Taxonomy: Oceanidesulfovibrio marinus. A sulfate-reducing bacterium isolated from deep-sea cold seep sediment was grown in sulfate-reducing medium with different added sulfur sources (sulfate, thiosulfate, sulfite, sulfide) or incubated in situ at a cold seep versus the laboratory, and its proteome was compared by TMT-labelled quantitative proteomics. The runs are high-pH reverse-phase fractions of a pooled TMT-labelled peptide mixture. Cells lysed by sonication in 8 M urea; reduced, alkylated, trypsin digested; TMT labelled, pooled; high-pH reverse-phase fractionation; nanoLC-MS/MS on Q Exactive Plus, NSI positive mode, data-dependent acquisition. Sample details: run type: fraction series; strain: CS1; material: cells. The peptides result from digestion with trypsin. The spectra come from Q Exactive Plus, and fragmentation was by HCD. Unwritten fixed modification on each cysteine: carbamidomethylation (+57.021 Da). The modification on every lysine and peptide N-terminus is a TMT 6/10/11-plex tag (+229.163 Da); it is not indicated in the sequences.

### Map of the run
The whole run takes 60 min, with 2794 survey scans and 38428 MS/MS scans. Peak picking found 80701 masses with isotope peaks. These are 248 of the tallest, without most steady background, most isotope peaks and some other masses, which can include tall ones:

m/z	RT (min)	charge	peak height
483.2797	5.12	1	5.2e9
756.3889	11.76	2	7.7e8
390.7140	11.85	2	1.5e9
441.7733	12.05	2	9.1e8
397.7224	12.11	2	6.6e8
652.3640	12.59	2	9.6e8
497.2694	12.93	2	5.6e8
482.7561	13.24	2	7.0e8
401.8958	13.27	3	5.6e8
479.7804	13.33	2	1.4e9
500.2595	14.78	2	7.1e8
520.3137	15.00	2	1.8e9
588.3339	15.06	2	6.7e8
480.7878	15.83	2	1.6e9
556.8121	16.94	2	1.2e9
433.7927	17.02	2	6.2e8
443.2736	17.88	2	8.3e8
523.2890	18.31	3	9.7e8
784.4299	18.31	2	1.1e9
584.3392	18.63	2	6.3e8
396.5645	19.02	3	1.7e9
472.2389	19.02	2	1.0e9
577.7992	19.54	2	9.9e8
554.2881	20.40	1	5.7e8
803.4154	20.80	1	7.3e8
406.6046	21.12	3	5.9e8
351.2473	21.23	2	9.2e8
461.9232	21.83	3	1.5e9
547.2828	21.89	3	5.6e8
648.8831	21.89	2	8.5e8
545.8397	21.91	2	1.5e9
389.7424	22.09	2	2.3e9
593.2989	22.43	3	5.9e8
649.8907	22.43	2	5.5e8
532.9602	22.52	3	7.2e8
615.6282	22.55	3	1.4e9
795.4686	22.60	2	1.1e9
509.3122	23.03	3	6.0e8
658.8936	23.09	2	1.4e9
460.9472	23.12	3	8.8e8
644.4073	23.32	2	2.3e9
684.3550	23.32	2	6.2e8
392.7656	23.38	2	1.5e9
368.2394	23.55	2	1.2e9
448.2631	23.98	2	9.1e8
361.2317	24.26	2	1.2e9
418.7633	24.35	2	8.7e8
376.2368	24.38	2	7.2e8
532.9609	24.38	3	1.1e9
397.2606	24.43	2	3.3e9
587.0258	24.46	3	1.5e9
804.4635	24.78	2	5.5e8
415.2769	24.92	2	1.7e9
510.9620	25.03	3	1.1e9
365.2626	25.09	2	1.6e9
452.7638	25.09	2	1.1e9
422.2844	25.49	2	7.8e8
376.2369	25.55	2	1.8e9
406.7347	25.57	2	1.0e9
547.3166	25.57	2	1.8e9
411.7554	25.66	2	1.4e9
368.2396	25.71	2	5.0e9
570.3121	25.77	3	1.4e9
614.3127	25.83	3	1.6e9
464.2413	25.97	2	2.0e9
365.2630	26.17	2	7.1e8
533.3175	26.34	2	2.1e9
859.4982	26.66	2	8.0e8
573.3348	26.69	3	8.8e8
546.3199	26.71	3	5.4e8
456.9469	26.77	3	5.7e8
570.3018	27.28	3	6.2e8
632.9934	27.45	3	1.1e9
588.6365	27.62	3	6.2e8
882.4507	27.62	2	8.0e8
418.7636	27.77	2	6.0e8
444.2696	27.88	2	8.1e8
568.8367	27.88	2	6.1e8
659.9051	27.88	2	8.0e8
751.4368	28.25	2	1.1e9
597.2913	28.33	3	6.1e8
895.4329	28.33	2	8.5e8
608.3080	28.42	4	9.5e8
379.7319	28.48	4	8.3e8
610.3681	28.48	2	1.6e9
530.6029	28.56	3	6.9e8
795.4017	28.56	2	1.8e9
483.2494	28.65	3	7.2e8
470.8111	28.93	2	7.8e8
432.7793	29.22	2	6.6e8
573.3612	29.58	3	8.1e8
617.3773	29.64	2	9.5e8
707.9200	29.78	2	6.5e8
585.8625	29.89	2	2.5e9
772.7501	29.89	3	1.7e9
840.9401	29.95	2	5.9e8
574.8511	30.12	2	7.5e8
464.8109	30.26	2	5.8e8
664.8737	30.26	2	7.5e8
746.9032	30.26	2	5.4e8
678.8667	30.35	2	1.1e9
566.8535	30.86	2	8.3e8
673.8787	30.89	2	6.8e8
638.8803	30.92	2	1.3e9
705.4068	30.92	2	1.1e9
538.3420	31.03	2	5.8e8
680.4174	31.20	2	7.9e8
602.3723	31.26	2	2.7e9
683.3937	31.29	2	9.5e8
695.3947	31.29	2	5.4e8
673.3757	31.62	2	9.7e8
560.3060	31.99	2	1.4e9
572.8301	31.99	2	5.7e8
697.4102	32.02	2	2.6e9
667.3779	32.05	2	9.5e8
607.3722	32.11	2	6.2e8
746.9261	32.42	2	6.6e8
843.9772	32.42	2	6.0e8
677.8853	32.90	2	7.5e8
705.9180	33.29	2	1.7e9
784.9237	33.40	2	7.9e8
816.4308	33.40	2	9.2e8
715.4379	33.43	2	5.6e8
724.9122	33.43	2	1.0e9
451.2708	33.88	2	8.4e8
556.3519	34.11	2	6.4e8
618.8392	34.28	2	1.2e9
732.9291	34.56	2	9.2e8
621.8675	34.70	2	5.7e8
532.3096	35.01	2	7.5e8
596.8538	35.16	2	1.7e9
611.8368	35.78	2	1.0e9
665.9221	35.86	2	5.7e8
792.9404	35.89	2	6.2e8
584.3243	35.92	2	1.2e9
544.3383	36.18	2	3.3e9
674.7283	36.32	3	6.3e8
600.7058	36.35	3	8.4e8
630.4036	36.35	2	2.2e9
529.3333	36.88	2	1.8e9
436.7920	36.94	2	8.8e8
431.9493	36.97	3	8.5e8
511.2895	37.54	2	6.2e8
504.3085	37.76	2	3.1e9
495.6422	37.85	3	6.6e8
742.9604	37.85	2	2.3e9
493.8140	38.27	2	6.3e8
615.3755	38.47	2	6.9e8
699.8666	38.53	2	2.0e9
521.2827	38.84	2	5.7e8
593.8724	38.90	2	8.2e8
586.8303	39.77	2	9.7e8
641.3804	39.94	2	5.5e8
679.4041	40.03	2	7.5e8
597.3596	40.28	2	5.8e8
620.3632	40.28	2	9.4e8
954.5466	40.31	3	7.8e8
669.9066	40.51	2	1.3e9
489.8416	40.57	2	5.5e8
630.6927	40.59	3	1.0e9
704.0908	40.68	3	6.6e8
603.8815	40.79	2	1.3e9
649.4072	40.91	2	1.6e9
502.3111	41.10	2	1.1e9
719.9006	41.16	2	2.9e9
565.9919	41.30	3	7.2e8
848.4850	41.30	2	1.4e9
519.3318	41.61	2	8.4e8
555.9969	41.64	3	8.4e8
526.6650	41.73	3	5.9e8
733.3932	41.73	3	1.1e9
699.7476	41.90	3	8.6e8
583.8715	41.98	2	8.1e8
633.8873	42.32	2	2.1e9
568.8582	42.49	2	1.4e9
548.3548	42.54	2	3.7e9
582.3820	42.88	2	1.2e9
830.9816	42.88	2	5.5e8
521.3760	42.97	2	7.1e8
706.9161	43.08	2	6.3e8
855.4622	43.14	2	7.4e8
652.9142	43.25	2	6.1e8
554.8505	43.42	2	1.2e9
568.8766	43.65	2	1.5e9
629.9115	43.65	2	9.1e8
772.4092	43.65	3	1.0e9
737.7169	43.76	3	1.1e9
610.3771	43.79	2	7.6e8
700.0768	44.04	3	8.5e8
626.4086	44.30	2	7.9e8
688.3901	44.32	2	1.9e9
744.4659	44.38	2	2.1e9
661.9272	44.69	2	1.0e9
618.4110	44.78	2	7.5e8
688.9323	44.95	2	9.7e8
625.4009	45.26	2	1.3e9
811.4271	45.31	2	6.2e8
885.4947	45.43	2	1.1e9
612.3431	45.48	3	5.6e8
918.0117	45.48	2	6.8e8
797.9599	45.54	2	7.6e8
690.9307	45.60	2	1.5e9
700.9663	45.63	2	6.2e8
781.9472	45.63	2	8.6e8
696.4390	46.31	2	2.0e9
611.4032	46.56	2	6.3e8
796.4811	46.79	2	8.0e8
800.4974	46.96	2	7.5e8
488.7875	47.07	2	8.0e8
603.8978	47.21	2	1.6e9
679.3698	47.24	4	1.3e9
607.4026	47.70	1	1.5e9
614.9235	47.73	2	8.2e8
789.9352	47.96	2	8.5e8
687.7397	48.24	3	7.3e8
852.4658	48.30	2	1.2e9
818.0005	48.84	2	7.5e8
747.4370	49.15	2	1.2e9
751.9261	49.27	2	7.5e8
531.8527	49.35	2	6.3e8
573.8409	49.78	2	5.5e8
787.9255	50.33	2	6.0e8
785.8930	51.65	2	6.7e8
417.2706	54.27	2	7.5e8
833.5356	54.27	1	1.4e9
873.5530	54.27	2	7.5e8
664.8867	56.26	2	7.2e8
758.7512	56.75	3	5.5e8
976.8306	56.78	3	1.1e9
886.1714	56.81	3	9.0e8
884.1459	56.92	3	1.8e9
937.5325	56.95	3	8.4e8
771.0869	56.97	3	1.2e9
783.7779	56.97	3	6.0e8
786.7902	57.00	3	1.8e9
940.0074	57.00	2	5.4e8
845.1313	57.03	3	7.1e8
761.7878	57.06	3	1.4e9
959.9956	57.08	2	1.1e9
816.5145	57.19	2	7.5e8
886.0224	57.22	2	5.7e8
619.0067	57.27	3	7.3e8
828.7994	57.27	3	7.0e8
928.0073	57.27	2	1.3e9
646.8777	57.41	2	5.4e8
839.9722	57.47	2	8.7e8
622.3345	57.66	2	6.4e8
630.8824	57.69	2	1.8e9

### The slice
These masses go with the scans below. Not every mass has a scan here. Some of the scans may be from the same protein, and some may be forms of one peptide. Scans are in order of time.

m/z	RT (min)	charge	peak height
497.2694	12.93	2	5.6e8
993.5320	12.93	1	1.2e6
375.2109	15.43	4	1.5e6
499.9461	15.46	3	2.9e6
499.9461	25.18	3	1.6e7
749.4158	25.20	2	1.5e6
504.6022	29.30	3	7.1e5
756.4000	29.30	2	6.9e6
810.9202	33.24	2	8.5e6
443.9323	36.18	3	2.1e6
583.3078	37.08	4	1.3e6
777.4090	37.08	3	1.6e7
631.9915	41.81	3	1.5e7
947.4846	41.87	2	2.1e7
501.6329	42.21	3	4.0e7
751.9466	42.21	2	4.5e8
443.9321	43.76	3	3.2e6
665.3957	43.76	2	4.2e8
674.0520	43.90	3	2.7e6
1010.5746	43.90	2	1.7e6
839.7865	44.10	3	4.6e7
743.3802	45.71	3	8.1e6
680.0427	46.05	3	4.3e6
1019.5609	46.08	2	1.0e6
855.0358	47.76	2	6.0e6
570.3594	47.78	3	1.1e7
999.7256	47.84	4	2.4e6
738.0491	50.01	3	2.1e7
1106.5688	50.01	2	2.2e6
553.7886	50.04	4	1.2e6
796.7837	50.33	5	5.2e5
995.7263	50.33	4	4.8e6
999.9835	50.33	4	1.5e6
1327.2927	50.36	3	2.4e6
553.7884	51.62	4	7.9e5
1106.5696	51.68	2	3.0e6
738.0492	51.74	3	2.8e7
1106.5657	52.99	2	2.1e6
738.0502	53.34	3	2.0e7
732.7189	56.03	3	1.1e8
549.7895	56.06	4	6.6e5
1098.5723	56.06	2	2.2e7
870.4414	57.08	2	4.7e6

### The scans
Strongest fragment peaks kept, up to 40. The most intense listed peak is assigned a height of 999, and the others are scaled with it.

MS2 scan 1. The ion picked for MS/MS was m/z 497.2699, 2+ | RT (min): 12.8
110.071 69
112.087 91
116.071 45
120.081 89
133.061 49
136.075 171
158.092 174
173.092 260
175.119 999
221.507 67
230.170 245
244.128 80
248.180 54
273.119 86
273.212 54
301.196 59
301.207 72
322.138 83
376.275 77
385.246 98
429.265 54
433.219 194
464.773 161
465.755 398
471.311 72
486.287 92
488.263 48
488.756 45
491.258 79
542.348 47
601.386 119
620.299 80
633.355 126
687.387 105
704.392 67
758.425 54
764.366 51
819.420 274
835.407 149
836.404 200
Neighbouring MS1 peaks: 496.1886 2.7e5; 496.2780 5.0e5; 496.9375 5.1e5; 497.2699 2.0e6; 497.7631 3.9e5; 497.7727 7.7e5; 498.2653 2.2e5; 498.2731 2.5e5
Peak identities: 175.119 y1 | 301.207 b1 | 429.265 b2 | 486.287 b3 | 633.355 b4 | 704.392 b5 | 819.420 b6 | 158.092 y1-NH3 | 273.119 y2-NH3 | 273.212 a1 | 488.263 precursor-H2O 2+ | 488.756 precursor-NH3 2+ | 112.087 immonium R-NH3 | 120.081 immonium F | 230.170 intact tag
ID: AQGFADR [99%]

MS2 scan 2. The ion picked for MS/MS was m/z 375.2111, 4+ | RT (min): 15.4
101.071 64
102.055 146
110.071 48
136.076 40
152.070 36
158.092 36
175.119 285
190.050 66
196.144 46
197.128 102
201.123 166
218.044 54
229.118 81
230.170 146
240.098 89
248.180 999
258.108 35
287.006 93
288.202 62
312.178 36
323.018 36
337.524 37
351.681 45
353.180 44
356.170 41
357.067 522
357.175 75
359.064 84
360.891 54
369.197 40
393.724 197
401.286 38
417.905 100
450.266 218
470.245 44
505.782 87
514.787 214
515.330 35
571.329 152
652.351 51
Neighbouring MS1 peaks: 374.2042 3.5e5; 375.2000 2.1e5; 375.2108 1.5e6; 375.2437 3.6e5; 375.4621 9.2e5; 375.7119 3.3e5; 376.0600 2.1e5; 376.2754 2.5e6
Peak identities: 175.119 y1 | 312.178 y2 | 369.197 y3 | 470.245 y4 | 158.092 y1-NH3 | 652.351 y6-H2O | 101.071 immonium Q | 102.055 immonium E | 110.071 immonium H | 230.170 intact tag
ID: VEQLELSTGHR [90%]

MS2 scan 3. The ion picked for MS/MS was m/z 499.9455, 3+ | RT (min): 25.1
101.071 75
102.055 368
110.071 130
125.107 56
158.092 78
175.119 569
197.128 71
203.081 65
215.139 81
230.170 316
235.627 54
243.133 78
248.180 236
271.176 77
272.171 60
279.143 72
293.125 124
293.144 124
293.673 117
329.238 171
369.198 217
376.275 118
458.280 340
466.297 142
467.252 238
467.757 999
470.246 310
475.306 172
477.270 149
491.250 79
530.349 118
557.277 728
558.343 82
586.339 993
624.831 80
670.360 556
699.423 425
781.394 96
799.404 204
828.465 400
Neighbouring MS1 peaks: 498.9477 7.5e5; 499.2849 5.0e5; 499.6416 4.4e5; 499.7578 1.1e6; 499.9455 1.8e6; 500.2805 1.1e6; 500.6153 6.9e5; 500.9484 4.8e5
Same neutral mass as scan 2, at another charge, but 10 min later. Recurring here: that scan's y1, y3 and y4.
Peak identities: 175.119 y1 | 369.198 y3 | 470.246 y4 | 235.627 y4 2+ | 557.277 y5 | 279.143 y5 2+ | 670.360 y6 | 799.404 y7 | 329.238 b1 | 458.280 b2 | 586.339 b3 | 699.423 b4 | 828.465 b5 | 158.092 y1-NH3 | 781.394 y7-H2O | 558.343 a3 | 215.139 internal LE-CO | 243.133 internal LE | 101.071 immonium Q | 102.055 immonium E | 110.071 immonium H | 230.170 intact tag
ID: VEQLELSTGHR [99%]

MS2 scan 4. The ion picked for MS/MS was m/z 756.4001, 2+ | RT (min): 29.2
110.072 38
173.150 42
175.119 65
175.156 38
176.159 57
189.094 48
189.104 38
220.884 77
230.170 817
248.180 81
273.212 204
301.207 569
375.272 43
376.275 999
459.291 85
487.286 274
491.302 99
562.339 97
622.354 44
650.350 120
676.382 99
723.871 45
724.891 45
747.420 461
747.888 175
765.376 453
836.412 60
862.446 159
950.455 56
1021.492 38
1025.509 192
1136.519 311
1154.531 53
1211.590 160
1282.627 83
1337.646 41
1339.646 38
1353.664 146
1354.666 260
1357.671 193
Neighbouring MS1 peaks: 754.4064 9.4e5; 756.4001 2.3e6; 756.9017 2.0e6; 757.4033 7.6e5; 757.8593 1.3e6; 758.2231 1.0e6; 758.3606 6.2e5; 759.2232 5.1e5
Peak identities: 376.275 y1 | 491.302 y2 | 562.339 y3 | 676.382 y4 | 747.420 y5 | 862.446 y6 | 1025.509 y7 | 1211.590 y8 | 301.207 b1 | 487.286 b2 | 650.350 b3 | 765.376 b4 | 836.412 b5 | 950.455 b6 | 1021.492 b7 | 1136.519 b8 | 273.212 a1 | 459.291 a2 | 622.354 a3 | 747.888 precursor-NH3 2+ | 230.170 intact tag
ID: AWYDANADK [99%]

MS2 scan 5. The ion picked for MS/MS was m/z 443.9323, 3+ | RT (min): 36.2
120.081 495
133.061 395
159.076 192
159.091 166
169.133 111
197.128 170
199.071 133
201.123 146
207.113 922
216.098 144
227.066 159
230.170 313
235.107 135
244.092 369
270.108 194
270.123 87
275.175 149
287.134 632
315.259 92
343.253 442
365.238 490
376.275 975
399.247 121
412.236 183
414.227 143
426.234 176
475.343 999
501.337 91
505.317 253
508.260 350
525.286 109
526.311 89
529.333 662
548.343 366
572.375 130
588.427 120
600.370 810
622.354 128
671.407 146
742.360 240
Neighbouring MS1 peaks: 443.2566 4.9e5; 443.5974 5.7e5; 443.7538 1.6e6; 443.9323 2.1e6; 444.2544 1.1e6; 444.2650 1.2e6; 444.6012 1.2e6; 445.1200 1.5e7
Peak identities: 376.275 y1 | 475.343 y2 | 588.427 y3 | 742.360 b4 | 120.081 immonium F | 230.170 intact tag
ID: SFYDLVK [90%]

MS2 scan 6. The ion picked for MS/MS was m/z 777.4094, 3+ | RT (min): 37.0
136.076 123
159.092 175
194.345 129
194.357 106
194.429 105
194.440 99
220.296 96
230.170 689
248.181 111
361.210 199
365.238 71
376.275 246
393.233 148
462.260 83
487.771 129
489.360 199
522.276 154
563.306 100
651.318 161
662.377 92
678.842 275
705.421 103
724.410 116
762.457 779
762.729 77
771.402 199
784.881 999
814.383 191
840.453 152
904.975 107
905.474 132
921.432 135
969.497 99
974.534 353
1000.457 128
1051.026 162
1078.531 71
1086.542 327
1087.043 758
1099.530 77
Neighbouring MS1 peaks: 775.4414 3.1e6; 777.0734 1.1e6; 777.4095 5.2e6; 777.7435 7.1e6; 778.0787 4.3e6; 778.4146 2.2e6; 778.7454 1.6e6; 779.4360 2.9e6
Peak identities: 376.275 y1 | 489.360 y2 | 762.457 y5 | 974.534 y7 | 487.771 y7 2+ | 840.453 y12 2+ | 904.975 y13 2+ | 969.497 y14 2+ | 393.233 b1 | 522.276 b2 | 651.318 b3 | 814.383 b4 | 1000.457 b5 | 1099.530 b6 | 678.842 b8 2+ | 784.881 b10 2+ | 921.432 b13 2+ | 365.238 a1 | 771.402 precursor-H2O 3+ | 136.076 immonium Y | 159.092 immonium W | 230.170 intact tag | 905.474 y13 2+ isotope
ID: YEEYWVTRPDGSELK [99%]

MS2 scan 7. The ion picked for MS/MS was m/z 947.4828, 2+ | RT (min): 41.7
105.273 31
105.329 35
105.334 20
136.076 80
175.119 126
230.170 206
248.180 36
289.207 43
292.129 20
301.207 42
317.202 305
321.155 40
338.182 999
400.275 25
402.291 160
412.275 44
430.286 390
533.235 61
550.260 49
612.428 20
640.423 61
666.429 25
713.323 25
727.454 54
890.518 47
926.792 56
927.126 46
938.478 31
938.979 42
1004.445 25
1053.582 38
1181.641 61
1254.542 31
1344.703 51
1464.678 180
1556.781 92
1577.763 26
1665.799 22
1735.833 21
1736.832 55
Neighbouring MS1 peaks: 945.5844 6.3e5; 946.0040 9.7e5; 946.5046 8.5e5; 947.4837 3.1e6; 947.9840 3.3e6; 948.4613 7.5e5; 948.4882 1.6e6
Peak identities: 175.119 y1 | 338.182 y2 | 550.260 y4 | 713.323 y5 | 1004.445 y7 | 1254.542 y9 | 1464.678 y11 | 1577.763 y12 | 317.202 b1 | 430.286 b2 | 640.423 b4 | 727.454 b5 | 890.518 b6 | 1053.582 b7 | 1181.641 b8 | 1344.703 b9 | 1556.781 b11 | 321.155 y2-NH3 | 533.235 y4-NH3 | 412.275 b2-H2O | 289.207 a1 | 402.291 a2 | 612.428 a4 | 938.478 precursor-H2O 2+ | 292.129 internal YQ | 136.076 immonium Y | 230.170 intact tag | 938.979 precursor-H2O 2+ isotope
ID: SLPLSYYQYPDYR [99%]

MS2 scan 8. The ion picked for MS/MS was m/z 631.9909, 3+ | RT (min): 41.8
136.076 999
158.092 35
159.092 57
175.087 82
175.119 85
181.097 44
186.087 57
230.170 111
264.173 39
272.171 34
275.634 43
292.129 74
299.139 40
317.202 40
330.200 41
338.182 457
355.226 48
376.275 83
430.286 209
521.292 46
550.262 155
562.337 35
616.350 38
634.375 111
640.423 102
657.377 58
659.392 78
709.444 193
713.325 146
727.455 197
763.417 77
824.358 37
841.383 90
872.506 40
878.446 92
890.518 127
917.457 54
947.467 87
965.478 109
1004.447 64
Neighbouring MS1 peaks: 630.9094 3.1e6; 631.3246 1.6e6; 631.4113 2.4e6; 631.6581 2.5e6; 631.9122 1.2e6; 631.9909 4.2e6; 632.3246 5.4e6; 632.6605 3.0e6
The same neutral mass as scan 7, at another charge and at about the same time. Recurring here: scan 7's b4, b5, b6, y1, y2, y4, y5 and y7.
Peak identities: 175.119 y1 | 338.182 y2 | 550.262 y4 | 275.634 y4 2+ | 713.325 y5 | 841.383 y6 | 1004.447 y7 | 317.202 b1 | 430.286 b2 | 640.423 b4 | 727.455 b5 | 890.518 b6 | 158.092 y1-NH3 | 824.358 y6-NH3 | 709.444 b5-H2O | 872.506 b6-H2O | 292.129 internal YQ | 136.076 immonium Y | 230.170 intact tag
ID: SLPLSYYQYPDYR [99%]

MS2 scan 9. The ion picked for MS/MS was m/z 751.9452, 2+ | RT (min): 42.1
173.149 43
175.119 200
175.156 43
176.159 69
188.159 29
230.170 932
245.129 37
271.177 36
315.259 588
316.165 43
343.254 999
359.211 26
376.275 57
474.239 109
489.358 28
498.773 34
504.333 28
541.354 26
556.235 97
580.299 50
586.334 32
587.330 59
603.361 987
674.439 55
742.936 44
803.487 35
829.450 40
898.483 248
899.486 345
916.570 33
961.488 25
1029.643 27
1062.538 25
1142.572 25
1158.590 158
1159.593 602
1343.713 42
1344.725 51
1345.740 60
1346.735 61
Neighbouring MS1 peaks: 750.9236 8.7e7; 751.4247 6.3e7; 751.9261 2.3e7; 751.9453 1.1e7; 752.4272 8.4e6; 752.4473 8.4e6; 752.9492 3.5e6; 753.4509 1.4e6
Peak identities: 376.275 y1 | 504.333 y2 | 674.439 y4 | 803.487 y5 | 916.570 y6 | 1029.643 y7 | 359.211 b1 | 474.239 b2 | 587.330 b3 | 829.450 b5 | 742.936 precursor-H2O 2+ | 230.170 intact tag
ID: EDILEGLQK [90%]
Likely co-fragmented peptide: IPTGANDPFALR (2+), giving 175.119 y1 | 541.354 b3 | 603.361 y5 | 898.483 b7 | 1158.590 y11

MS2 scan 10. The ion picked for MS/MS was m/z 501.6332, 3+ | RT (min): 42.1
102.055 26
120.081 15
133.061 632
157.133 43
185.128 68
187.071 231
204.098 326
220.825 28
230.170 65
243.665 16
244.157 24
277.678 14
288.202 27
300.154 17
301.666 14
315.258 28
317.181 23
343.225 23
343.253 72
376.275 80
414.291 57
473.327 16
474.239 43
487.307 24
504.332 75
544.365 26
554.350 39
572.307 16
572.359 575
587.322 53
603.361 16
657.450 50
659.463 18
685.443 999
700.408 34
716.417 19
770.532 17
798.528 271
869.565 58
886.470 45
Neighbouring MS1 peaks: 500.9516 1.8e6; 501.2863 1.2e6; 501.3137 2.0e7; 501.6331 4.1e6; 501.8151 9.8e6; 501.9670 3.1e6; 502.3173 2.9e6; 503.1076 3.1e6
The same neutral mass as scan 9, in a different charge state and at about the same time. Shared peaks include that scan's b2, b3, y1 and y2.
Peak identities: 376.275 y1 | 504.332 y2 | 474.239 b2 | 587.322 b3 | 700.408 b4 | 886.470 b6 | 487.307 y2-NH3 | 244.157 y2-NH3 2+ | 102.055 immonium E | 230.170 intact tag
ID: EDILEGLQK [90%]

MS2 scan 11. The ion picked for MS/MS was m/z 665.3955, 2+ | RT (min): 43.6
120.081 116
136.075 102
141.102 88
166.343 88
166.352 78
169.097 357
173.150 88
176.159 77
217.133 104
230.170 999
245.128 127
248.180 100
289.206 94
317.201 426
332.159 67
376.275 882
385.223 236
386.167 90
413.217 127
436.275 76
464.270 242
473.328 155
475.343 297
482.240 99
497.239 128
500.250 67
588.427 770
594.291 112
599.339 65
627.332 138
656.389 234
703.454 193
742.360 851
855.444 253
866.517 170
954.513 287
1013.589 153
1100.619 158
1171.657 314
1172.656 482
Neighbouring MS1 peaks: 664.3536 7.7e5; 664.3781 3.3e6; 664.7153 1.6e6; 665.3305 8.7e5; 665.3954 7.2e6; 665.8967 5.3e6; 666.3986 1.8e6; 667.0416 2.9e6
The same neutral mass as scan 5, at another charge, but 7 min later. The peaks in common include that scan's b4, y1, y2 and y3.
Peak identities: 376.275 y1 | 475.343 y2 | 588.427 y3 | 703.454 y4 | 866.517 y5 | 1013.589 y6 | 317.201 b1 | 464.270 b2 | 627.332 b3 | 742.360 b4 | 855.444 b5 | 954.513 b6 | 289.206 a1 | 436.275 a2 | 599.339 a3 | 656.389 precursor-H2O 2+ | 120.081 immonium F | 136.075 immonium Y | 230.170 intact tag
ID: SFYDLVK [99%]

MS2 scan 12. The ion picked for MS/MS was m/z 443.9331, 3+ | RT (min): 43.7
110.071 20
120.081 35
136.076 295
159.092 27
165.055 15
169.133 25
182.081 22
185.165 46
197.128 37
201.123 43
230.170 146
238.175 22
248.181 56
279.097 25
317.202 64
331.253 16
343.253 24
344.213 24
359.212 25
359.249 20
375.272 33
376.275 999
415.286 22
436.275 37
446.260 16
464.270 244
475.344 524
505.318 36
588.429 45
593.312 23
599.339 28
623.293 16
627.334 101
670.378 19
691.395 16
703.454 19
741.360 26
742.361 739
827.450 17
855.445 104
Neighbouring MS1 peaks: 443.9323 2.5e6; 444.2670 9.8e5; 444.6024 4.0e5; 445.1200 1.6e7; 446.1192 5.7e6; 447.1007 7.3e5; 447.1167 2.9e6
Same neutral mass as scan 11, at another charge and at about the same time. Shared peaks include scan 11's b2, b3, b4, b5, y1, y2, y3 and y4.
Peak identities: 376.275 y1 | 475.344 y2 | 238.175 y2 2+ | 588.429 y3 | 703.454 y4 | 317.202 b1 | 464.270 b2 | 627.334 b3 | 742.361 b4 | 855.445 b5 | 359.249 y1-NH3 | 446.260 b2-H2O | 436.275 a2 | 599.339 a3 | 827.450 a5 | 279.097 internal YD | 120.081 immonium F | 136.076 immonium Y | 230.170 intact tag
ID: SFYDLVK [99%]

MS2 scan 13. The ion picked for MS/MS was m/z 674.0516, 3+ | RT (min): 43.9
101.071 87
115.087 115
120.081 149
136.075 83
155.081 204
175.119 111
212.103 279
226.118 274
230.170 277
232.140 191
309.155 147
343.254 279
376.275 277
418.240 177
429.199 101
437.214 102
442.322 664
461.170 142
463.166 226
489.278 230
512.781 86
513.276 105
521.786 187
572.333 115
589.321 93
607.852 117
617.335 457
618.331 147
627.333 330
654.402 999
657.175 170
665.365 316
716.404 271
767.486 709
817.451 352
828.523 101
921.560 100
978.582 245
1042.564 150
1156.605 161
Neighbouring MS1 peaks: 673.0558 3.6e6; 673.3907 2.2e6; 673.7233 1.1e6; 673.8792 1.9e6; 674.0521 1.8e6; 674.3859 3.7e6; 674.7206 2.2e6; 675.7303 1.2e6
Peak identities: 175.119 y1 | 232.140 y2 | 418.240 y4 | 489.278 y5 | 617.335 y6 | 716.404 y7 | 817.451 y8 | 1042.564 y10 | 521.786 y10 2+ | 1156.605 y12 | 627.333 y13 2+ | 343.254 b1 | 442.322 b2 | 654.402 b4 | 767.486 b5 | 921.560 b7 | 978.582 b8 | 512.781 y10-H2O 2+ | 513.276 y10-NH3 2+ | 618.331 y13-H2O 2+ | 155.081 internal PG | 212.103 internal PGG | 226.118 internal PQ | 309.155 internal PGGP | 437.214 internal PGGPQ | 101.071 immonium Q | 230.170 intact tag
ID: LVPDLPGGPQTVQASVGR [99%]

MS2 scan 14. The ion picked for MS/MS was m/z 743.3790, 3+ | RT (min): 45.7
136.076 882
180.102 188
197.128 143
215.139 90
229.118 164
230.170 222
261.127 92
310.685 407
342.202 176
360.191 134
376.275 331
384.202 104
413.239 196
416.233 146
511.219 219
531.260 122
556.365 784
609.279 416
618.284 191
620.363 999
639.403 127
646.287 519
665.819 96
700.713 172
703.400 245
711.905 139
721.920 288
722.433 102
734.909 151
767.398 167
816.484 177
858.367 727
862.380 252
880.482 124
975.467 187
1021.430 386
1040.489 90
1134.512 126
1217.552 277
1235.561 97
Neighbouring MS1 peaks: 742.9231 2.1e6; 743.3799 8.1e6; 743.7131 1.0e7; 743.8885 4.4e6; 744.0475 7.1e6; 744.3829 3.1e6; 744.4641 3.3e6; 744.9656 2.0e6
Peak identities: 376.275 y1 | 620.363 y3 | 310.685 y3 2+ | 767.398 y4 | 384.202 y4 2+ | 880.482 y5 | 416.233 b2 | 531.260 b3 | 646.287 b4 | 858.367 b6 | 1021.430 b7 | 1134.512 b8 | 1235.561 b9 | 556.365 y3-CH4SO | 703.400 y4-CH4SO | 816.484 y5-CH4SO | 1217.552 b9-H2O | 197.128 internal LT-H2O | 215.139 internal LT | 261.127 internal IM[Oxidation] | 136.076 immonium Y | 230.170 intact tag
ID: GEDDPDYLTIIM[Oxidation]PM[Oxidation]K [99%]

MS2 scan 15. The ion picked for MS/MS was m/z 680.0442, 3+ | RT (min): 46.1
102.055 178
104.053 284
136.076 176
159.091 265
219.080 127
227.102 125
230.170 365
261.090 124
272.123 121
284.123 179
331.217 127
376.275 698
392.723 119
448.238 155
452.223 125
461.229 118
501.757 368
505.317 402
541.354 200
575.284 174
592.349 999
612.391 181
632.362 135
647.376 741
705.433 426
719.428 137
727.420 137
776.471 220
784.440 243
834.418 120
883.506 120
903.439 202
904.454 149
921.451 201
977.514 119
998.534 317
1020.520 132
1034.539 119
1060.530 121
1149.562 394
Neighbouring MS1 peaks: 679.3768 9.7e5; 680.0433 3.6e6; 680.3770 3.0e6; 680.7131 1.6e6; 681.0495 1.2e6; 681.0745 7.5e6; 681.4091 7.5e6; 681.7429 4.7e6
Peak identities: 376.275 y1 | 505.317 y2 | 592.349 y3 | 705.433 y4 | 776.471 y5 | 448.238 b1 | 632.362 b3 | 834.418 b5 | 921.451 b6 | 1020.520 b7 | 1149.562 b8 | 903.439 b6-H2O | 102.055 immonium E | 159.091 immonium W | 230.170 intact tag
ID: W[Dioxidation]LASDSVELAISEK [90%]

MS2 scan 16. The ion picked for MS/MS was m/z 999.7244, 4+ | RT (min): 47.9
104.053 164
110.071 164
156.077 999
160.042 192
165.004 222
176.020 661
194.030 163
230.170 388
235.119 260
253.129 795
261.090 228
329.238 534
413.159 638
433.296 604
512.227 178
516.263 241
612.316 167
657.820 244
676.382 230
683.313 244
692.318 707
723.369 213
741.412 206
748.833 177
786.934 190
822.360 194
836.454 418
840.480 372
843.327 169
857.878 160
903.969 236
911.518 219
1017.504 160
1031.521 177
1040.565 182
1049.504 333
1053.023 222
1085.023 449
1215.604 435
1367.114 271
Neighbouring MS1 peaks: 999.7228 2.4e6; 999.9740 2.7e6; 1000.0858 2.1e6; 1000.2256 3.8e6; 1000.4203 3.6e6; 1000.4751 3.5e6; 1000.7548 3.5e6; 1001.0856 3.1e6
Peak identities: 433.296 y2 | 676.382 y5 | 1031.521 y8 | 516.263 y8 2+ | 1215.604 y10 | 786.934 y11 2+ | 903.969 y13 2+ | 1049.504 y15 2+ | 1085.023 y16 2+ | 329.238 b1 | 723.369 b4 | 836.454 b5 | 1017.504 y15-CH4SO 2+ | 1053.023 y16-CH4SO 2+ | 104.053 immonium M | 230.170 intact tag
ID: VAYCISDEDTMEAIACMSM[Oxidation]KPSPEEGADGK [80%]; or VAYCISDEDTMEAIACM[Oxidation]SMKPSPEEGADGK [10%]
Same sequence; the site is what is uncertain.

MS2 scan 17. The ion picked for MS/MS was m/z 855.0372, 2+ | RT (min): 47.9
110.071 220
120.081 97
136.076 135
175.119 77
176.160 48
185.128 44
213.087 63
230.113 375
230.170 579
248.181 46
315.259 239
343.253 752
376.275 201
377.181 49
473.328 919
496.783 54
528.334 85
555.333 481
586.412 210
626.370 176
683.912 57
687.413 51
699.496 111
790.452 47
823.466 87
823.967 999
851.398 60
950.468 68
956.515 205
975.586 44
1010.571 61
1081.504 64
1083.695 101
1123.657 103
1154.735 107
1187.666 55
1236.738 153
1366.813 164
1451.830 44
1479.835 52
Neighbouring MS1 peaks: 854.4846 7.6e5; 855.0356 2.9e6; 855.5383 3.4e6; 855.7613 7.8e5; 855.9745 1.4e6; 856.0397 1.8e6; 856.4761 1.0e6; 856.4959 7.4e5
Peak identities: 376.275 y1 | 473.328 y2 | 586.412 y3 | 699.496 y4 | 1083.695 y8 | 1154.735 y9 | 1366.813 y11 | 683.912 y11 2+ | 343.253 b1 | 555.333 b3 | 626.370 b4 | 1010.571 b8 | 1123.657 b9 | 1236.738 b10 | 315.259 a1 | 213.087 internal PD | 230.170 intact tag
ID: LPDAPSTVILPK [99%]

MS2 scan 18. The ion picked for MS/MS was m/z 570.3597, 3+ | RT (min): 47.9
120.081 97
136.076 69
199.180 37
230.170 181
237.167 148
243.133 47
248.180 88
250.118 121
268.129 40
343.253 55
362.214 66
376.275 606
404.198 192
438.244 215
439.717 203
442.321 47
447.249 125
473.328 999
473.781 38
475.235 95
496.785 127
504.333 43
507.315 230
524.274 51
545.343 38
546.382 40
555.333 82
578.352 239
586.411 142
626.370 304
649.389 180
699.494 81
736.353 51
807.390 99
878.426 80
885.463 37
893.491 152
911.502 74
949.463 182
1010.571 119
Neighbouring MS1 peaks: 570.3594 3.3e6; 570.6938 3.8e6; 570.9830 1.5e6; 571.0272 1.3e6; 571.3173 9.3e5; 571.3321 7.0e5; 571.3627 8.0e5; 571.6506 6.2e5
Same neutral mass as scan 17, at another charge and at about the same time. Shared peaks include that scan's b1, b3, b4, b8, y1, y2, y3 and y4.
Peak identities: 376.275 y1 | 473.328 y2 | 237.167 y2 2+ | 586.411 y3 | 699.494 y4 | 343.253 b1 | 555.333 b3 | 626.370 b4 | 911.502 b7 | 1010.571 b8 | 893.491 b7-H2O | 230.170 intact tag
ID: LPDAPSTVILPK [99%]
Likely co-fragmented peptide: M[Oxidation]FPDAAALAAMK (3+), giving 507.315 y2 | 524.274 b2 | 578.352 y3 | 649.389 y4 | 736.353 b4 | 807.390 b5 | 878.426 b6 | 949.463 b7

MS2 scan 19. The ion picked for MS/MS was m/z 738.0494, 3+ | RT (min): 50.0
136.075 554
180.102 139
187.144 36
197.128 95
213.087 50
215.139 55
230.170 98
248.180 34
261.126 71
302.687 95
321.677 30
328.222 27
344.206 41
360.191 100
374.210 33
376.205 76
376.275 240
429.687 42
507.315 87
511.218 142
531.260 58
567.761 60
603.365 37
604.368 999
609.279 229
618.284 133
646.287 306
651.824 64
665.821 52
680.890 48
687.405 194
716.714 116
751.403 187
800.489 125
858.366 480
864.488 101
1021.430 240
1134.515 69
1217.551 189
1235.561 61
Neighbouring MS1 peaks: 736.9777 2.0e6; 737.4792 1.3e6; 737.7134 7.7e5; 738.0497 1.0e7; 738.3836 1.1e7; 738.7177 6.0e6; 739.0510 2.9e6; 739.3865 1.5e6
Compared with scan 14, the neutral mass is about 15.99 Da lighter. The peaks in common include scan 14's b3, b4, b6, b7, b8, b9 and y1. Moved by the same mass, divided by the ion's charge: that scan's y3 to 604.368, y3 2+ to 302.687, y4 to 751.403, y4 2+ to 376.205, y5 to 864.488.
Peak identities: 376.275 y1 | 507.315 y2 | 604.368 y3 | 302.687 y3 2+ | 751.403 y4 | 376.205 y4 2+ | 864.488 y5 | 531.260 b3 | 646.287 b4 | 858.366 b6 | 1021.430 b7 | 1134.515 b8 | 1235.561 b9 | 687.405 y4-CH4SO | 344.206 y4-CH4SO 2+ | 800.489 y5-CH4SO | 1217.551 b9-H2O | 716.714 precursor-CH4SO 3+ | 187.144 internal LT-CO | 197.128 internal LT-H2O | 213.087 internal DP | 215.139 internal LT | 261.126 internal IM[Oxidation] | 328.222 internal LTI | 374.210 internal IIM[Oxidation] | 136.075 immonium Y | 230.170 intact tag
ID: GEDDPDYLTIIM[Oxidation]PMK [99%]

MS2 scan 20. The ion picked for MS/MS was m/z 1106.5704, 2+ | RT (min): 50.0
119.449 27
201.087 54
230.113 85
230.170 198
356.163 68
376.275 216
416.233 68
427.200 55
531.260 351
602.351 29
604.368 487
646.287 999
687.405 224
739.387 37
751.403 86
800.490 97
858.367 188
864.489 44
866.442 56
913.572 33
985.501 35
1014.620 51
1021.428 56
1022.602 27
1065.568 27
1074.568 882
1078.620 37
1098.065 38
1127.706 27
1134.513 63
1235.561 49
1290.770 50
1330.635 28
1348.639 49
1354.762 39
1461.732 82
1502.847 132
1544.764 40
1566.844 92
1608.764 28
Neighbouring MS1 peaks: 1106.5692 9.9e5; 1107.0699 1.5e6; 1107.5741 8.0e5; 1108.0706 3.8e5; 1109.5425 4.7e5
Same neutral mass as scan 19, in a different charge state and at about the same time. Shared peaks include scan 19's b6, b7, b8, b9, y1, y3, y4 and y5.
Peak identities: 376.275 y1 | 604.368 y3 | 751.403 y4 | 864.489 y5 | 1078.620 y7 | 1354.762 y9 | 1566.844 y11 | 416.233 b2 | 531.260 b3 | 646.287 b4 | 858.367 b6 | 1021.428 b7 | 1134.513 b8 | 1235.561 b9 | 1348.639 b10 | 1461.732 b11 | 1608.764 b12 | 687.405 y4-CH4SO | 800.490 y5-CH4SO | 913.572 y6-CH4SO | 1014.620 y7-CH4SO | 1127.706 y8-CH4SO | 1290.770 y9-CH4SO | 1502.847 y11-CH4SO | 1330.635 b10-H2O | 1544.764 b12-CH4SO | 1074.568 precursor-CH4SO 2+ | 230.170 intact tag
ID: GEDDPDYLTIIM[Oxidation]PMK [99%]

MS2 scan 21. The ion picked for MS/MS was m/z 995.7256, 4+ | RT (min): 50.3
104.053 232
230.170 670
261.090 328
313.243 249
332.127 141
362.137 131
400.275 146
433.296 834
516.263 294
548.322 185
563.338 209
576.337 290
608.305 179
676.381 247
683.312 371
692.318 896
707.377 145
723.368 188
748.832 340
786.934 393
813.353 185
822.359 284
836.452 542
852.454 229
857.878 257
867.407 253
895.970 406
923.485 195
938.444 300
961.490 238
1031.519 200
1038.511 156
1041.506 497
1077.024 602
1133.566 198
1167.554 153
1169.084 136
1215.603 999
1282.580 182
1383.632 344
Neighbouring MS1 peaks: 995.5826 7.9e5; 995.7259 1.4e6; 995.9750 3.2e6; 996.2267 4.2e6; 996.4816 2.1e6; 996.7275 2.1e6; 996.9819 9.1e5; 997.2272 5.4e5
Peak identities: 433.296 y2 | 548.322 y3 | 676.381 y5 | 1031.519 y8 | 516.263 y8 2+ | 1215.603 y10 | 608.305 y10 2+ | 786.934 y11 2+ | 852.454 y12 2+ | 895.970 y13 2+ | 961.490 y14 2+ | 1041.506 y15 2+ | 1077.024 y16 2+ | 1133.566 y17 2+ | 1169.084 y18 2+ | 938.444 y22 3+ | 400.275 b2 | 563.338 b3 | 723.368 b4 | 836.452 b5 | 923.485 b6 | 1038.511 b7 | 1167.554 b8 | 1282.580 b9 | 1383.632 b10 | 261.090 internal ME | 332.127 internal MEA | 362.137 internal TME | 576.337 internal SMK | 707.377 internal MSMK | 104.053 immonium M | 230.170 intact tag
ID: VAYCISDEDTMEAIACMSMKPSPEEGADGK [99%]

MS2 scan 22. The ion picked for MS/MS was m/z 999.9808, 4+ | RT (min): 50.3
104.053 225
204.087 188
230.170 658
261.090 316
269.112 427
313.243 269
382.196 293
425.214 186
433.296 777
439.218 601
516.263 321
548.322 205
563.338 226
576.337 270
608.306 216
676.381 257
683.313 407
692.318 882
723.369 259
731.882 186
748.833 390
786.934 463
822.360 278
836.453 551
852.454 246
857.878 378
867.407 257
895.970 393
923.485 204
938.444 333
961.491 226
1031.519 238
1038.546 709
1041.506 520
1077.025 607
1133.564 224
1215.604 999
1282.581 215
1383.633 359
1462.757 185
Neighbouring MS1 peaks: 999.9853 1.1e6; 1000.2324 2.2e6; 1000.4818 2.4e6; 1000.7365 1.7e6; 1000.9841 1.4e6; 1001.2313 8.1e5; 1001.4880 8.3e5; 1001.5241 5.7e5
Peak identities: 433.296 y2 | 548.322 y3 | 676.381 y5 | 1031.519 y8 | 516.263 y8 2+ | 1215.604 y10 | 608.306 y10 2+ | 786.934 y11 2+ | 852.454 y12 2+ | 895.970 y13 2+ | 961.491 y14 2+ | 1041.506 y15 2+ | 1077.025 y16 2+ | 1133.564 y17 2+ | 563.338 b3 | 723.369 b4 | 836.453 b5 | 923.485 b6 | 1282.581 b9 | 1383.633 b10 | 576.337 internal SMK | 104.053 immonium M | 230.170 intact tag
ID: VAYCISDEDTM[Oxidation]EAIACMSMKPSPEEGADGK with an M+1 precursor [85%]; or none of these [15%]

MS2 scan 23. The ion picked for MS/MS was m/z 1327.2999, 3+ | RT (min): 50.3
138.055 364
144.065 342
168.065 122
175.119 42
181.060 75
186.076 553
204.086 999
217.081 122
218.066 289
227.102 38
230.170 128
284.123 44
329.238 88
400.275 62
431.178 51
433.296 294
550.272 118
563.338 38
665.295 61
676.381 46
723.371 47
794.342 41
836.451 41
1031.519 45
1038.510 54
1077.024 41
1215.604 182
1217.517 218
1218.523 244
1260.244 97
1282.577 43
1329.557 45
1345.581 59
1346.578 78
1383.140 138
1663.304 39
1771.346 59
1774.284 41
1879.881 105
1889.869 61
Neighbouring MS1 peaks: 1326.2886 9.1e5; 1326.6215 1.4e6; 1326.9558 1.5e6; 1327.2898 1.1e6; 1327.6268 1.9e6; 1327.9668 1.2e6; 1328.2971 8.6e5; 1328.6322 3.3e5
Same neutral mass as scan 21, at another charge and at about the same time. The peaks in common include that scan's b5, b7, b9, y2, y5, y8, y10 and y16 2+.
Peak identities: 433.296 y2 | 676.381 y5 | 1031.519 y8 | 1215.604 y10 | 1077.024 y16 2+ | 329.238 b1 | 400.275 b2 | 563.338 b3 | 723.371 b4 | 836.451 b5 | 1038.510 b7 | 1282.577 b9 | 1383.140 b20 2+ | 1774.284 b28 2+ | 230.170 intact tag
ID: VAYCISDEDTMEAIACMSMKPSPEEGADGK [90%]

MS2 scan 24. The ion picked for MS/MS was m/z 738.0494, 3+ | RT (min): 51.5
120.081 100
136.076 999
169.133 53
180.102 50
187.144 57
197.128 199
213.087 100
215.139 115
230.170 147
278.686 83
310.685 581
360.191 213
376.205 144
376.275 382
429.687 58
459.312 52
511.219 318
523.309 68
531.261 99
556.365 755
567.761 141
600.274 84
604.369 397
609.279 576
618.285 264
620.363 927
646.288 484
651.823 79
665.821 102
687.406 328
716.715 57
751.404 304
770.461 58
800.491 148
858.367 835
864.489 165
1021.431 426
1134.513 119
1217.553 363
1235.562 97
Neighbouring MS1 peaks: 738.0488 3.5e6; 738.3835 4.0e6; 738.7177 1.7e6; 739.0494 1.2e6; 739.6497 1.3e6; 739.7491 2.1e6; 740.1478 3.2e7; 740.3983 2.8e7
The same precursor as scan 19, but 2 min later. A modification may sit on another residue here, which would move the fragments between the two sites. Recurring here: scan 19's b6, b7, b8, b9, y1, y4, y4 2+ and y5.
Peak identities: 376.275 y1 | 523.309 y2 | 620.363 y3 | 310.685 y3 2+ | 751.404 y4 | 376.205 y4 2+ | 864.489 y5 | 531.261 b3 | 646.288 b4 | 858.367 b6 | 1021.431 b7 | 1134.513 b8 | 1235.562 b9 | 459.312 y2-CH4SO | 556.365 y3-CH4SO | 278.686 y3-CH4SO 2+ | 687.406 y4-CH4SO | 800.491 y5-CH4SO | 1217.553 b9-H2O | 716.715 precursor-CH4SO 3+ | 187.144 internal LT-CO | 197.128 internal LT-H2O | 213.087 internal DP | 215.139 internal LT | 136.076 immonium Y | 230.170 intact tag
ID: GEDDPDYLTIIMPM[Oxidation]K [98%]

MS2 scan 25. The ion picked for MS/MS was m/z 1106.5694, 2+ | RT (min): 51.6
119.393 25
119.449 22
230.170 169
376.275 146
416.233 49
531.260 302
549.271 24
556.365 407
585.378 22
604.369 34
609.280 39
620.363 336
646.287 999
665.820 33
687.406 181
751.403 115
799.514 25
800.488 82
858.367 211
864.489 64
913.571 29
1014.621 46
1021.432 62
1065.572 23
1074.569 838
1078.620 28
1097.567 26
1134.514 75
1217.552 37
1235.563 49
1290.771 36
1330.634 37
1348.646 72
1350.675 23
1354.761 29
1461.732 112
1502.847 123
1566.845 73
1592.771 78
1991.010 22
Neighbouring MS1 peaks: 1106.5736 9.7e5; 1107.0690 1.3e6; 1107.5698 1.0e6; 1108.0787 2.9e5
The same precursor as scan 20, but 2 min later. A modification may sit on another residue here, which would move the fragments between the two sites. The peaks in common include that scan's b10, b11, y1, y4, y5, y7, y9 and y11.
Peak identities: 376.275 y1 | 620.363 y3 | 751.403 y4 | 864.489 y5 | 1078.620 y7 | 1354.761 y9 | 1566.845 y11 | 416.233 b2 | 531.260 b3 | 646.287 b4 | 858.367 b6 | 1021.432 b7 | 1134.514 b8 | 1235.563 b9 | 1348.646 b10 | 1461.732 b11 | 1592.771 b12 | 556.365 y3-CH4SO | 687.406 y4-CH4SO | 800.488 y5-CH4SO | 913.571 y6-CH4SO | 1014.621 y7-CH4SO | 1290.771 y9-CH4SO | 1502.847 y11-CH4SO | 1217.552 b9-H2O | 1330.634 b10-H2O | 1074.569 precursor-CH4SO 2+ | 1097.567 precursor-H2O 2+ | 230.170 intact tag
ID: GEDDPDYLTIIMPM[Oxidation]K [98%]

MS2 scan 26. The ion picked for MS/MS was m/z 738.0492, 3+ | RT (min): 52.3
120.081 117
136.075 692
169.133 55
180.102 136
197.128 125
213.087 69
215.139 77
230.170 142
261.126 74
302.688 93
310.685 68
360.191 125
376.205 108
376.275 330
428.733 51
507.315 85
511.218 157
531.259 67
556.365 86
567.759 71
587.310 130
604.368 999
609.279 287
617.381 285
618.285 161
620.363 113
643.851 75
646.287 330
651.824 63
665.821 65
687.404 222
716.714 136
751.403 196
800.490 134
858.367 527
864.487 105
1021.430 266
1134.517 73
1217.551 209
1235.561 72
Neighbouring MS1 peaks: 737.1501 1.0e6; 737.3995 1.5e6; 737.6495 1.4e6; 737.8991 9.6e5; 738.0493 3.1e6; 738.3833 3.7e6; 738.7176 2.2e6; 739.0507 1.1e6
The same neutral mass as scan 20, in a different charge state, but 2 min later. The peaks in common include that scan's b6, b7, b8, b9, y1, y3, y4 and y5.
Peak identities: 376.275 y1 | 507.315 y2 | 604.368 y3 | 302.688 y3 2+ | 751.403 y4 | 376.205 y4 2+ | 864.487 y5 | 531.259 b3 | 646.287 b4 | 858.367 b6 | 1021.430 b7 | 1134.517 b8 | 1235.561 b9 | 687.404 y4-CH4SO | 800.490 y5-CH4SO | 1217.551 b9-H2O | 716.714 precursor-CH4SO 3+ | 197.128 internal LT-H2O | 213.087 internal DP | 215.139 internal LT | 261.126 internal IM[Oxidation] | 136.075 immonium Y | 230.170 intact tag
ID: GEDDPDYLTIIM[Oxidation]PMK [99%]

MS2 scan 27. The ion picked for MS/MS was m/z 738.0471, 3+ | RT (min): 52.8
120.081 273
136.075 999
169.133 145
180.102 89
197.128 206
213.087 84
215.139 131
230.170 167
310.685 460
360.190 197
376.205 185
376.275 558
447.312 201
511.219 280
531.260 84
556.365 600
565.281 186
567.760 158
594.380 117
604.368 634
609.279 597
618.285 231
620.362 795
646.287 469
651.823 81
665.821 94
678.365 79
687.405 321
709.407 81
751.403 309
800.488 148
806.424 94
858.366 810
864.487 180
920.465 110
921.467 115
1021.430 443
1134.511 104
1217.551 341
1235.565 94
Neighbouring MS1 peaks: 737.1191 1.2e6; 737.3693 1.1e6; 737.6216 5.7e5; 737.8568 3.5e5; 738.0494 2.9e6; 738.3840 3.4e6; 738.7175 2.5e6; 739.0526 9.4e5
The same neutral mass as scan 25, at another charge. Shared peaks include scan 25's b6, b7, b8, b9, y1, y3, y4 and y5.
Peak identities: 376.275 y1 | 620.362 y3 | 310.685 y3 2+ | 751.403 y4 | 376.205 y4 2+ | 864.487 y5 | 531.260 b3 | 646.287 b4 | 858.366 b6 | 1021.430 b7 | 1134.511 b8 | 1235.565 b9 | 556.365 y3-CH4SO | 687.405 y4-CH4SO | 800.488 y5-CH4SO | 1217.551 b9-H2O | 197.128 internal LT-H2O | 213.087 internal DP | 215.139 internal LT | 136.075 immonium Y | 230.170 intact tag
ID: GEDDPDYLTIIMPM[Oxidation]K [90%]; or GEDDPDYLTIIM[Oxidation]PMK [10%]
Same sequence; the site is what is uncertain.
Likely co-fragmented peptide: GYDLQNPVEENIFDM[Oxidation]GPADFAK (4+), giving 447.312 y2 | 565.281 b3 | 594.380 y3 | 678.365 b4 | 709.407 y4 | 806.424 b5 | 920.465 b6

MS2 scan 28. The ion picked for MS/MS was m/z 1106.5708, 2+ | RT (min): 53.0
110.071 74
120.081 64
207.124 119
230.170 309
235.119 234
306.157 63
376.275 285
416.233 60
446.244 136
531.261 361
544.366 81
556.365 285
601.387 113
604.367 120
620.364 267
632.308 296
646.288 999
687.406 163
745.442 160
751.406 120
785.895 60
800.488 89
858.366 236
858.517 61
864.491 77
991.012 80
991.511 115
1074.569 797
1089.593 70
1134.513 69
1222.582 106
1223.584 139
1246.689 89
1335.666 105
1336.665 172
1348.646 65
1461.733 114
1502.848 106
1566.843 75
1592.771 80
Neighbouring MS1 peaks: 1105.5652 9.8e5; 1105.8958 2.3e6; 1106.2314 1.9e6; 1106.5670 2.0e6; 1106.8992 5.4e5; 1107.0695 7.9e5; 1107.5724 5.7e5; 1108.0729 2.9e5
Same neutral mass as scan 19, in a different charge state, but 3 min later. A modification may sit on another residue here, which would move the fragments between the two sites. Shared peaks include scan 19's b3, b4, b6, b8, y1, y4 and y5.
Peak identities: 376.275 y1 | 620.364 y3 | 751.406 y4 | 864.491 y5 | 1566.843 y11 | 416.233 b2 | 531.261 b3 | 646.288 b4 | 858.366 b6 | 1134.513 b8 | 1348.646 b10 | 1461.733 b11 | 1592.771 b12 | 556.365 y3-CH4SO | 687.406 y4-CH4SO | 800.488 y5-CH4SO | 1502.848 y11-CH4SO | 1074.569 precursor-CH4SO 2+ | 230.170 intact tag
ID: GEDDPDYLTIIMPM[Oxidation]K [90%]; or GEDDPDYLTIIM[Oxidation]PMK [5%]
Same sequence; the site is what is uncertain.

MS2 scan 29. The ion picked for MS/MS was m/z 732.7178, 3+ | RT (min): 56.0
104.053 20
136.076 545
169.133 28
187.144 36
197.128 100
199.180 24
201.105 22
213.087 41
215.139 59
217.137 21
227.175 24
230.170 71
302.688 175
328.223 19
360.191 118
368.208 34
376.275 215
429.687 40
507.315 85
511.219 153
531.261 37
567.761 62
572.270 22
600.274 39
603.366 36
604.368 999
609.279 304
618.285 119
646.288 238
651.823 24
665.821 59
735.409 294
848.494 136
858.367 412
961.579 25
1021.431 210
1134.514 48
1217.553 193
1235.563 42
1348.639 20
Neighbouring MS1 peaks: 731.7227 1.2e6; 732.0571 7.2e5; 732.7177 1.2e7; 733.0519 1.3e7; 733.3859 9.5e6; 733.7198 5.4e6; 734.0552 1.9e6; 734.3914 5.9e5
Against scan 27, the neutral mass is about 15.99 Da lighter. Shared peaks include that scan's b3, b4, b6, b7, b8, b9 and y1. Moved by the same mass, divided by the ion's charge: that scan's y3 to 604.368, y3 2+ to 302.688, y4 to 735.409, y4 2+ to 368.208, y5 to 848.494.
Peak identities: 376.275 y1 | 507.315 y2 | 604.368 y3 | 302.688 y3 2+ | 735.409 y4 | 368.208 y4 2+ | 848.494 y5 | 961.579 y6 | 531.261 b3 | 646.288 b4 | 858.367 b6 | 1021.431 b7 | 1134.514 b8 | 1235.563 b9 | 1348.639 b10 | 1217.553 b9-H2O | 187.144 internal LT-CO | 197.128 internal LT-H2O | 199.180 internal II-CO | 213.087 internal DP | 215.139 internal LT | 227.175 internal II | 328.223 internal LTI | 104.053 immonium M | 136.076 immonium Y | 230.170 intact tag
ID: GEDDPDYLTIIMPMK [99%]

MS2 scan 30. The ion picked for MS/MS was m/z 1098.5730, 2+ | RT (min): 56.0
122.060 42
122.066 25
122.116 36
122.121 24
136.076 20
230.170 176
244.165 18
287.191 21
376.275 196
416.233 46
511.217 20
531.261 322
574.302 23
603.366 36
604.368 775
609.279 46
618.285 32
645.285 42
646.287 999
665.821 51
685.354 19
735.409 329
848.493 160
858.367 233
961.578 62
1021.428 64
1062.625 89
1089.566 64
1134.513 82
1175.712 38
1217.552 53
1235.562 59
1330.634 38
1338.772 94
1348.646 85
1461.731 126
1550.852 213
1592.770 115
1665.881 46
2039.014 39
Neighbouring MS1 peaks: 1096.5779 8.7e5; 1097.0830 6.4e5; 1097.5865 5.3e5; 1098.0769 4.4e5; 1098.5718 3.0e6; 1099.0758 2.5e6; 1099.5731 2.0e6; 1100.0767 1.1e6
The same neutral mass as scan 29, at another charge and at about the same time. Shared peaks include that scan's b8, b9, b10, y1, y3, y4, y5 and y6.
Peak identities: 376.275 y1 | 604.368 y3 | 735.409 y4 | 848.493 y5 | 961.578 y6 | 1062.625 y7 | 1175.712 y8 | 1338.772 y9 | 1550.852 y11 | 1665.881 y12 | 287.191 b1 | 416.233 b2 | 531.261 b3 | 646.287 b4 | 858.367 b6 | 1021.428 b7 | 1134.513 b8 | 1235.562 b9 | 1348.646 b10 | 1461.731 b11 | 1592.770 b12 | 1217.552 b9-H2O | 1330.634 b10-H2O | 1089.566 precursor-H2O 2+ | 136.076 immonium Y | 230.170 intact tag
ID: GEDDPDYLTIIMPMK [99%]

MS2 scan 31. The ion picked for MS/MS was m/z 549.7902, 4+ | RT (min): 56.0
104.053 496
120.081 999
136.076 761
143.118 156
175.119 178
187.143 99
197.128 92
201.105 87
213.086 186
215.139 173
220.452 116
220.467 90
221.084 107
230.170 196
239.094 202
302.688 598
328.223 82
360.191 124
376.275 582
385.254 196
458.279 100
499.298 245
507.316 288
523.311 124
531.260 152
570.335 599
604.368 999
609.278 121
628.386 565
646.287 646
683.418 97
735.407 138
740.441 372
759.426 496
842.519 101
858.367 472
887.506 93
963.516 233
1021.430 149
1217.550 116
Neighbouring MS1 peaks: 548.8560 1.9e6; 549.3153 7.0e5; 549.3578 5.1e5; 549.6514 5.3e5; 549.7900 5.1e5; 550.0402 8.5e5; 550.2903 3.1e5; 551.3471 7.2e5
Same neutral mass as scan 29, at another charge and at about the same time. Shared peaks include that scan's b4, b6, b7, y1, y2, y3, y3 2+ and y4.
Peak identities: 376.275 y1 | 507.316 y2 | 604.368 y3 | 302.688 y3 2+ | 735.407 y4 | 531.260 b3 | 646.287 b4 | 858.367 b6 | 1021.430 b7 | 1217.550 b9-H2O | 187.143 internal LT-CO | 197.128 internal LT-H2O | 213.086 internal DP | 215.139 internal LT | 328.223 internal LTI | 104.053 immonium M | 136.076 immonium Y | 230.170 intact tag
ID: GEDDPDYLTIIMPMK [99%]
Likely co-fragmented peptide: EVLGMFGIANPLR (3+), giving 175.119 y1 | 385.254 y3 | 458.279 b2 | 499.298 y4 | 570.335 y5 | 628.386 b4 | 683.418 y6 | 740.441 y7 | 759.426 b5 | 887.506 y8 | 963.516 b7

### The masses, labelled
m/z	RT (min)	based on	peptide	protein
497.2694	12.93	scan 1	AQGFADR	Polyhydroxyalkanoate synthesis regulator phasin (A0A6P1ZJK4)
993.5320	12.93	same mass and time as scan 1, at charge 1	AQGFADR	Polyhydroxyalkanoate synthesis regulator phasin (A0A6P1ZJK4)
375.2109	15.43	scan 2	VEQLELSTGHR	Polyhydroxyalkanoate synthesis regulator phasin (A0A6P1ZJK4)
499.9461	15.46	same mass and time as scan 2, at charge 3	VEQLELSTGHR	Polyhydroxyalkanoate synthesis regulator phasin (A0A6P1ZJK4)
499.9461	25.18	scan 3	VEQLELSTGHR	Polyhydroxyalkanoate synthesis regulator phasin (A0A6P1ZJK4)
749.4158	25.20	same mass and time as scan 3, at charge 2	VEQLELSTGHR	Polyhydroxyalkanoate synthesis regulator phasin (A0A6P1ZJK4)
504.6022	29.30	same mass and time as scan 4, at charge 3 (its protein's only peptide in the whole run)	AWYDANADK	Glycosyltransferase family 2 protein (A0ABX6NGR7) (rests on one peptide)
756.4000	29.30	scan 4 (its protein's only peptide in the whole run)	AWYDANADK	Glycosyltransferase family 2 protein (A0ABX6NGR7) (rests on one peptide)
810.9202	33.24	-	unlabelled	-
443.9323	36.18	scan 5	SFYDLVK	Beta sliding clamp (A0A6P1ZNG6)
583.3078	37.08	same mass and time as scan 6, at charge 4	YEEYWVTRPDGSELK	Efflux RND transporter periplasmic adaptor subunit (A0ABX6NKD8)
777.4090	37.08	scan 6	YEEYWVTRPDGSELK	Efflux RND transporter periplasmic adaptor subunit (A0ABX6NKD8)
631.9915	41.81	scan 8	SLPLSYYQYPDYR	Beta sliding clamp (A0A6P1ZNG6)
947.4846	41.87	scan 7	SLPLSYYQYPDYR	Beta sliding clamp (A0A6P1ZNG6)
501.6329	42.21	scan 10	EDILEGLQK	Beta sliding clamp (A0A6P1ZNG6)
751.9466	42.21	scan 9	EDILEGLQK	Beta sliding clamp (A0A6P1ZNG6)
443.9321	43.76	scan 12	SFYDLVK	Beta sliding clamp (A0A6P1ZNG6)
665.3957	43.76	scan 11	SFYDLVK	Beta sliding clamp (A0A6P1ZNG6)
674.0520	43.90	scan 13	LVPDLPGGPQTVQASVGR	Efflux RND transporter periplasmic adaptor subunit (A0ABX6NKD8)
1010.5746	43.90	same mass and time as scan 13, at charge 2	LVPDLPGGPQTVQASVGR	Efflux RND transporter periplasmic adaptor subunit (A0ABX6NKD8)
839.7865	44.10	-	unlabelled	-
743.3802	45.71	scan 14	GEDDPDYLTIIM[Oxidation]PM[Oxidation]K	Beta sliding clamp (A0A6P1ZNG6)
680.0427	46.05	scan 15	W[Dioxidation]LASDSVELAISEK	Beta sliding clamp (A0A6P1ZNG6)
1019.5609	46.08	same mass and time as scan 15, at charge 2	W[Dioxidation]LASDSVELAISEK	Beta sliding clamp (A0A6P1ZNG6)
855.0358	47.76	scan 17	LPDAPSTVILPK	Efflux RND transporter periplasmic adaptor subunit (A0ABX6NKD8)
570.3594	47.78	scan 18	LPDAPSTVILPK	Efflux RND transporter periplasmic adaptor subunit (A0ABX6NKD8)
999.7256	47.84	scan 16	VAYCISDEDTMEAIACMSM[Oxidation]KPSPEEGADGK (site uncertain)	Beta sliding clamp (A0A6P1ZNG6)
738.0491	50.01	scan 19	GEDDPDYLTIIM[Oxidation]PMK	Beta sliding clamp (A0A6P1ZNG6)
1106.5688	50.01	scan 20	GEDDPDYLTIIM[Oxidation]PMK	Beta sliding clamp (A0A6P1ZNG6)
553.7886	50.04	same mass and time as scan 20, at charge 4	GEDDPDYLTIIM[Oxidation]PMK	Beta sliding clamp (A0A6P1ZNG6)
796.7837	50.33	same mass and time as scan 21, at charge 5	VAYCISDEDTMEAIACMSMKPSPEEGADGK	Beta sliding clamp (A0A6P1ZNG6)
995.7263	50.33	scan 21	VAYCISDEDTMEAIACMSMKPSPEEGADGK	Beta sliding clamp (A0A6P1ZNG6)
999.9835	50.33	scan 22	VAYCISDEDTM[Oxidation]EAIACMSMKPSPEEGADGK with an M+1 precursor	Beta sliding clamp (A0A6P1ZNG6)
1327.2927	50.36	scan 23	VAYCISDEDTMEAIACMSMKPSPEEGADGK	Beta sliding clamp (A0A6P1ZNG6)
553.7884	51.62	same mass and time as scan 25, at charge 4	GEDDPDYLTIIMPM[Oxidation]K	Beta sliding clamp (A0A6P1ZNG6)
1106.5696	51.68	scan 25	GEDDPDYLTIIMPM[Oxidation]K	Beta sliding clamp (A0A6P1ZNG6)
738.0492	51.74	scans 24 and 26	GEDDPDYLTIIM[Oxidation]PMK	Beta sliding clamp (A0A6P1ZNG6)
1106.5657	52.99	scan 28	GEDDPDYLTIIMPM[Oxidation]K (site uncertain)	Beta sliding clamp (A0A6P1ZNG6)
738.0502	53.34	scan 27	GEDDPDYLTIIMPM[Oxidation]K (site uncertain)	Beta sliding clamp (A0A6P1ZNG6)
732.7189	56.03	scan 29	GEDDPDYLTIIMPMK	Beta sliding clamp (A0A6P1ZNG6)
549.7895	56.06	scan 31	GEDDPDYLTIIMPMK	Beta sliding clamp (A0A6P1ZNG6)
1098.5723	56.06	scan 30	GEDDPDYLTIIMPMK	Beta sliding clamp (A0A6P1ZNG6)
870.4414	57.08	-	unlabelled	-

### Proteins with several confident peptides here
- Scans 1, 2 and 3: 2 peptides of Polyhydroxyalkanoate synthesis regulator phasin (DQK91_09500, A0A6P1ZJK4). These scans cover residues 38-44 and 89-99 of its 108 residues.
- Scans 5, 7, 8, 9, 10, 11, 12, 14, 15, 16, 19, 20, 21, 22, 23, 24, 25, 26, 27, 28, 29, 30 and 31: 6 peptides of Beta sliding clamp (DQK91_03980, A0A6P1ZNG6). These scans cover residues 8-16, 73-79, 142-171, 214-227, 241-253 and 362-376 of its 388 residues.
- Scans 6, 13, 17 and 18: 3 peptides of Efflux RND transporter periplasmic adaptor subunit (E8L03_17480, A0ABX6NKD8). These scans cover residues 232-249, 286-297 and 304-318 of its 349 residues.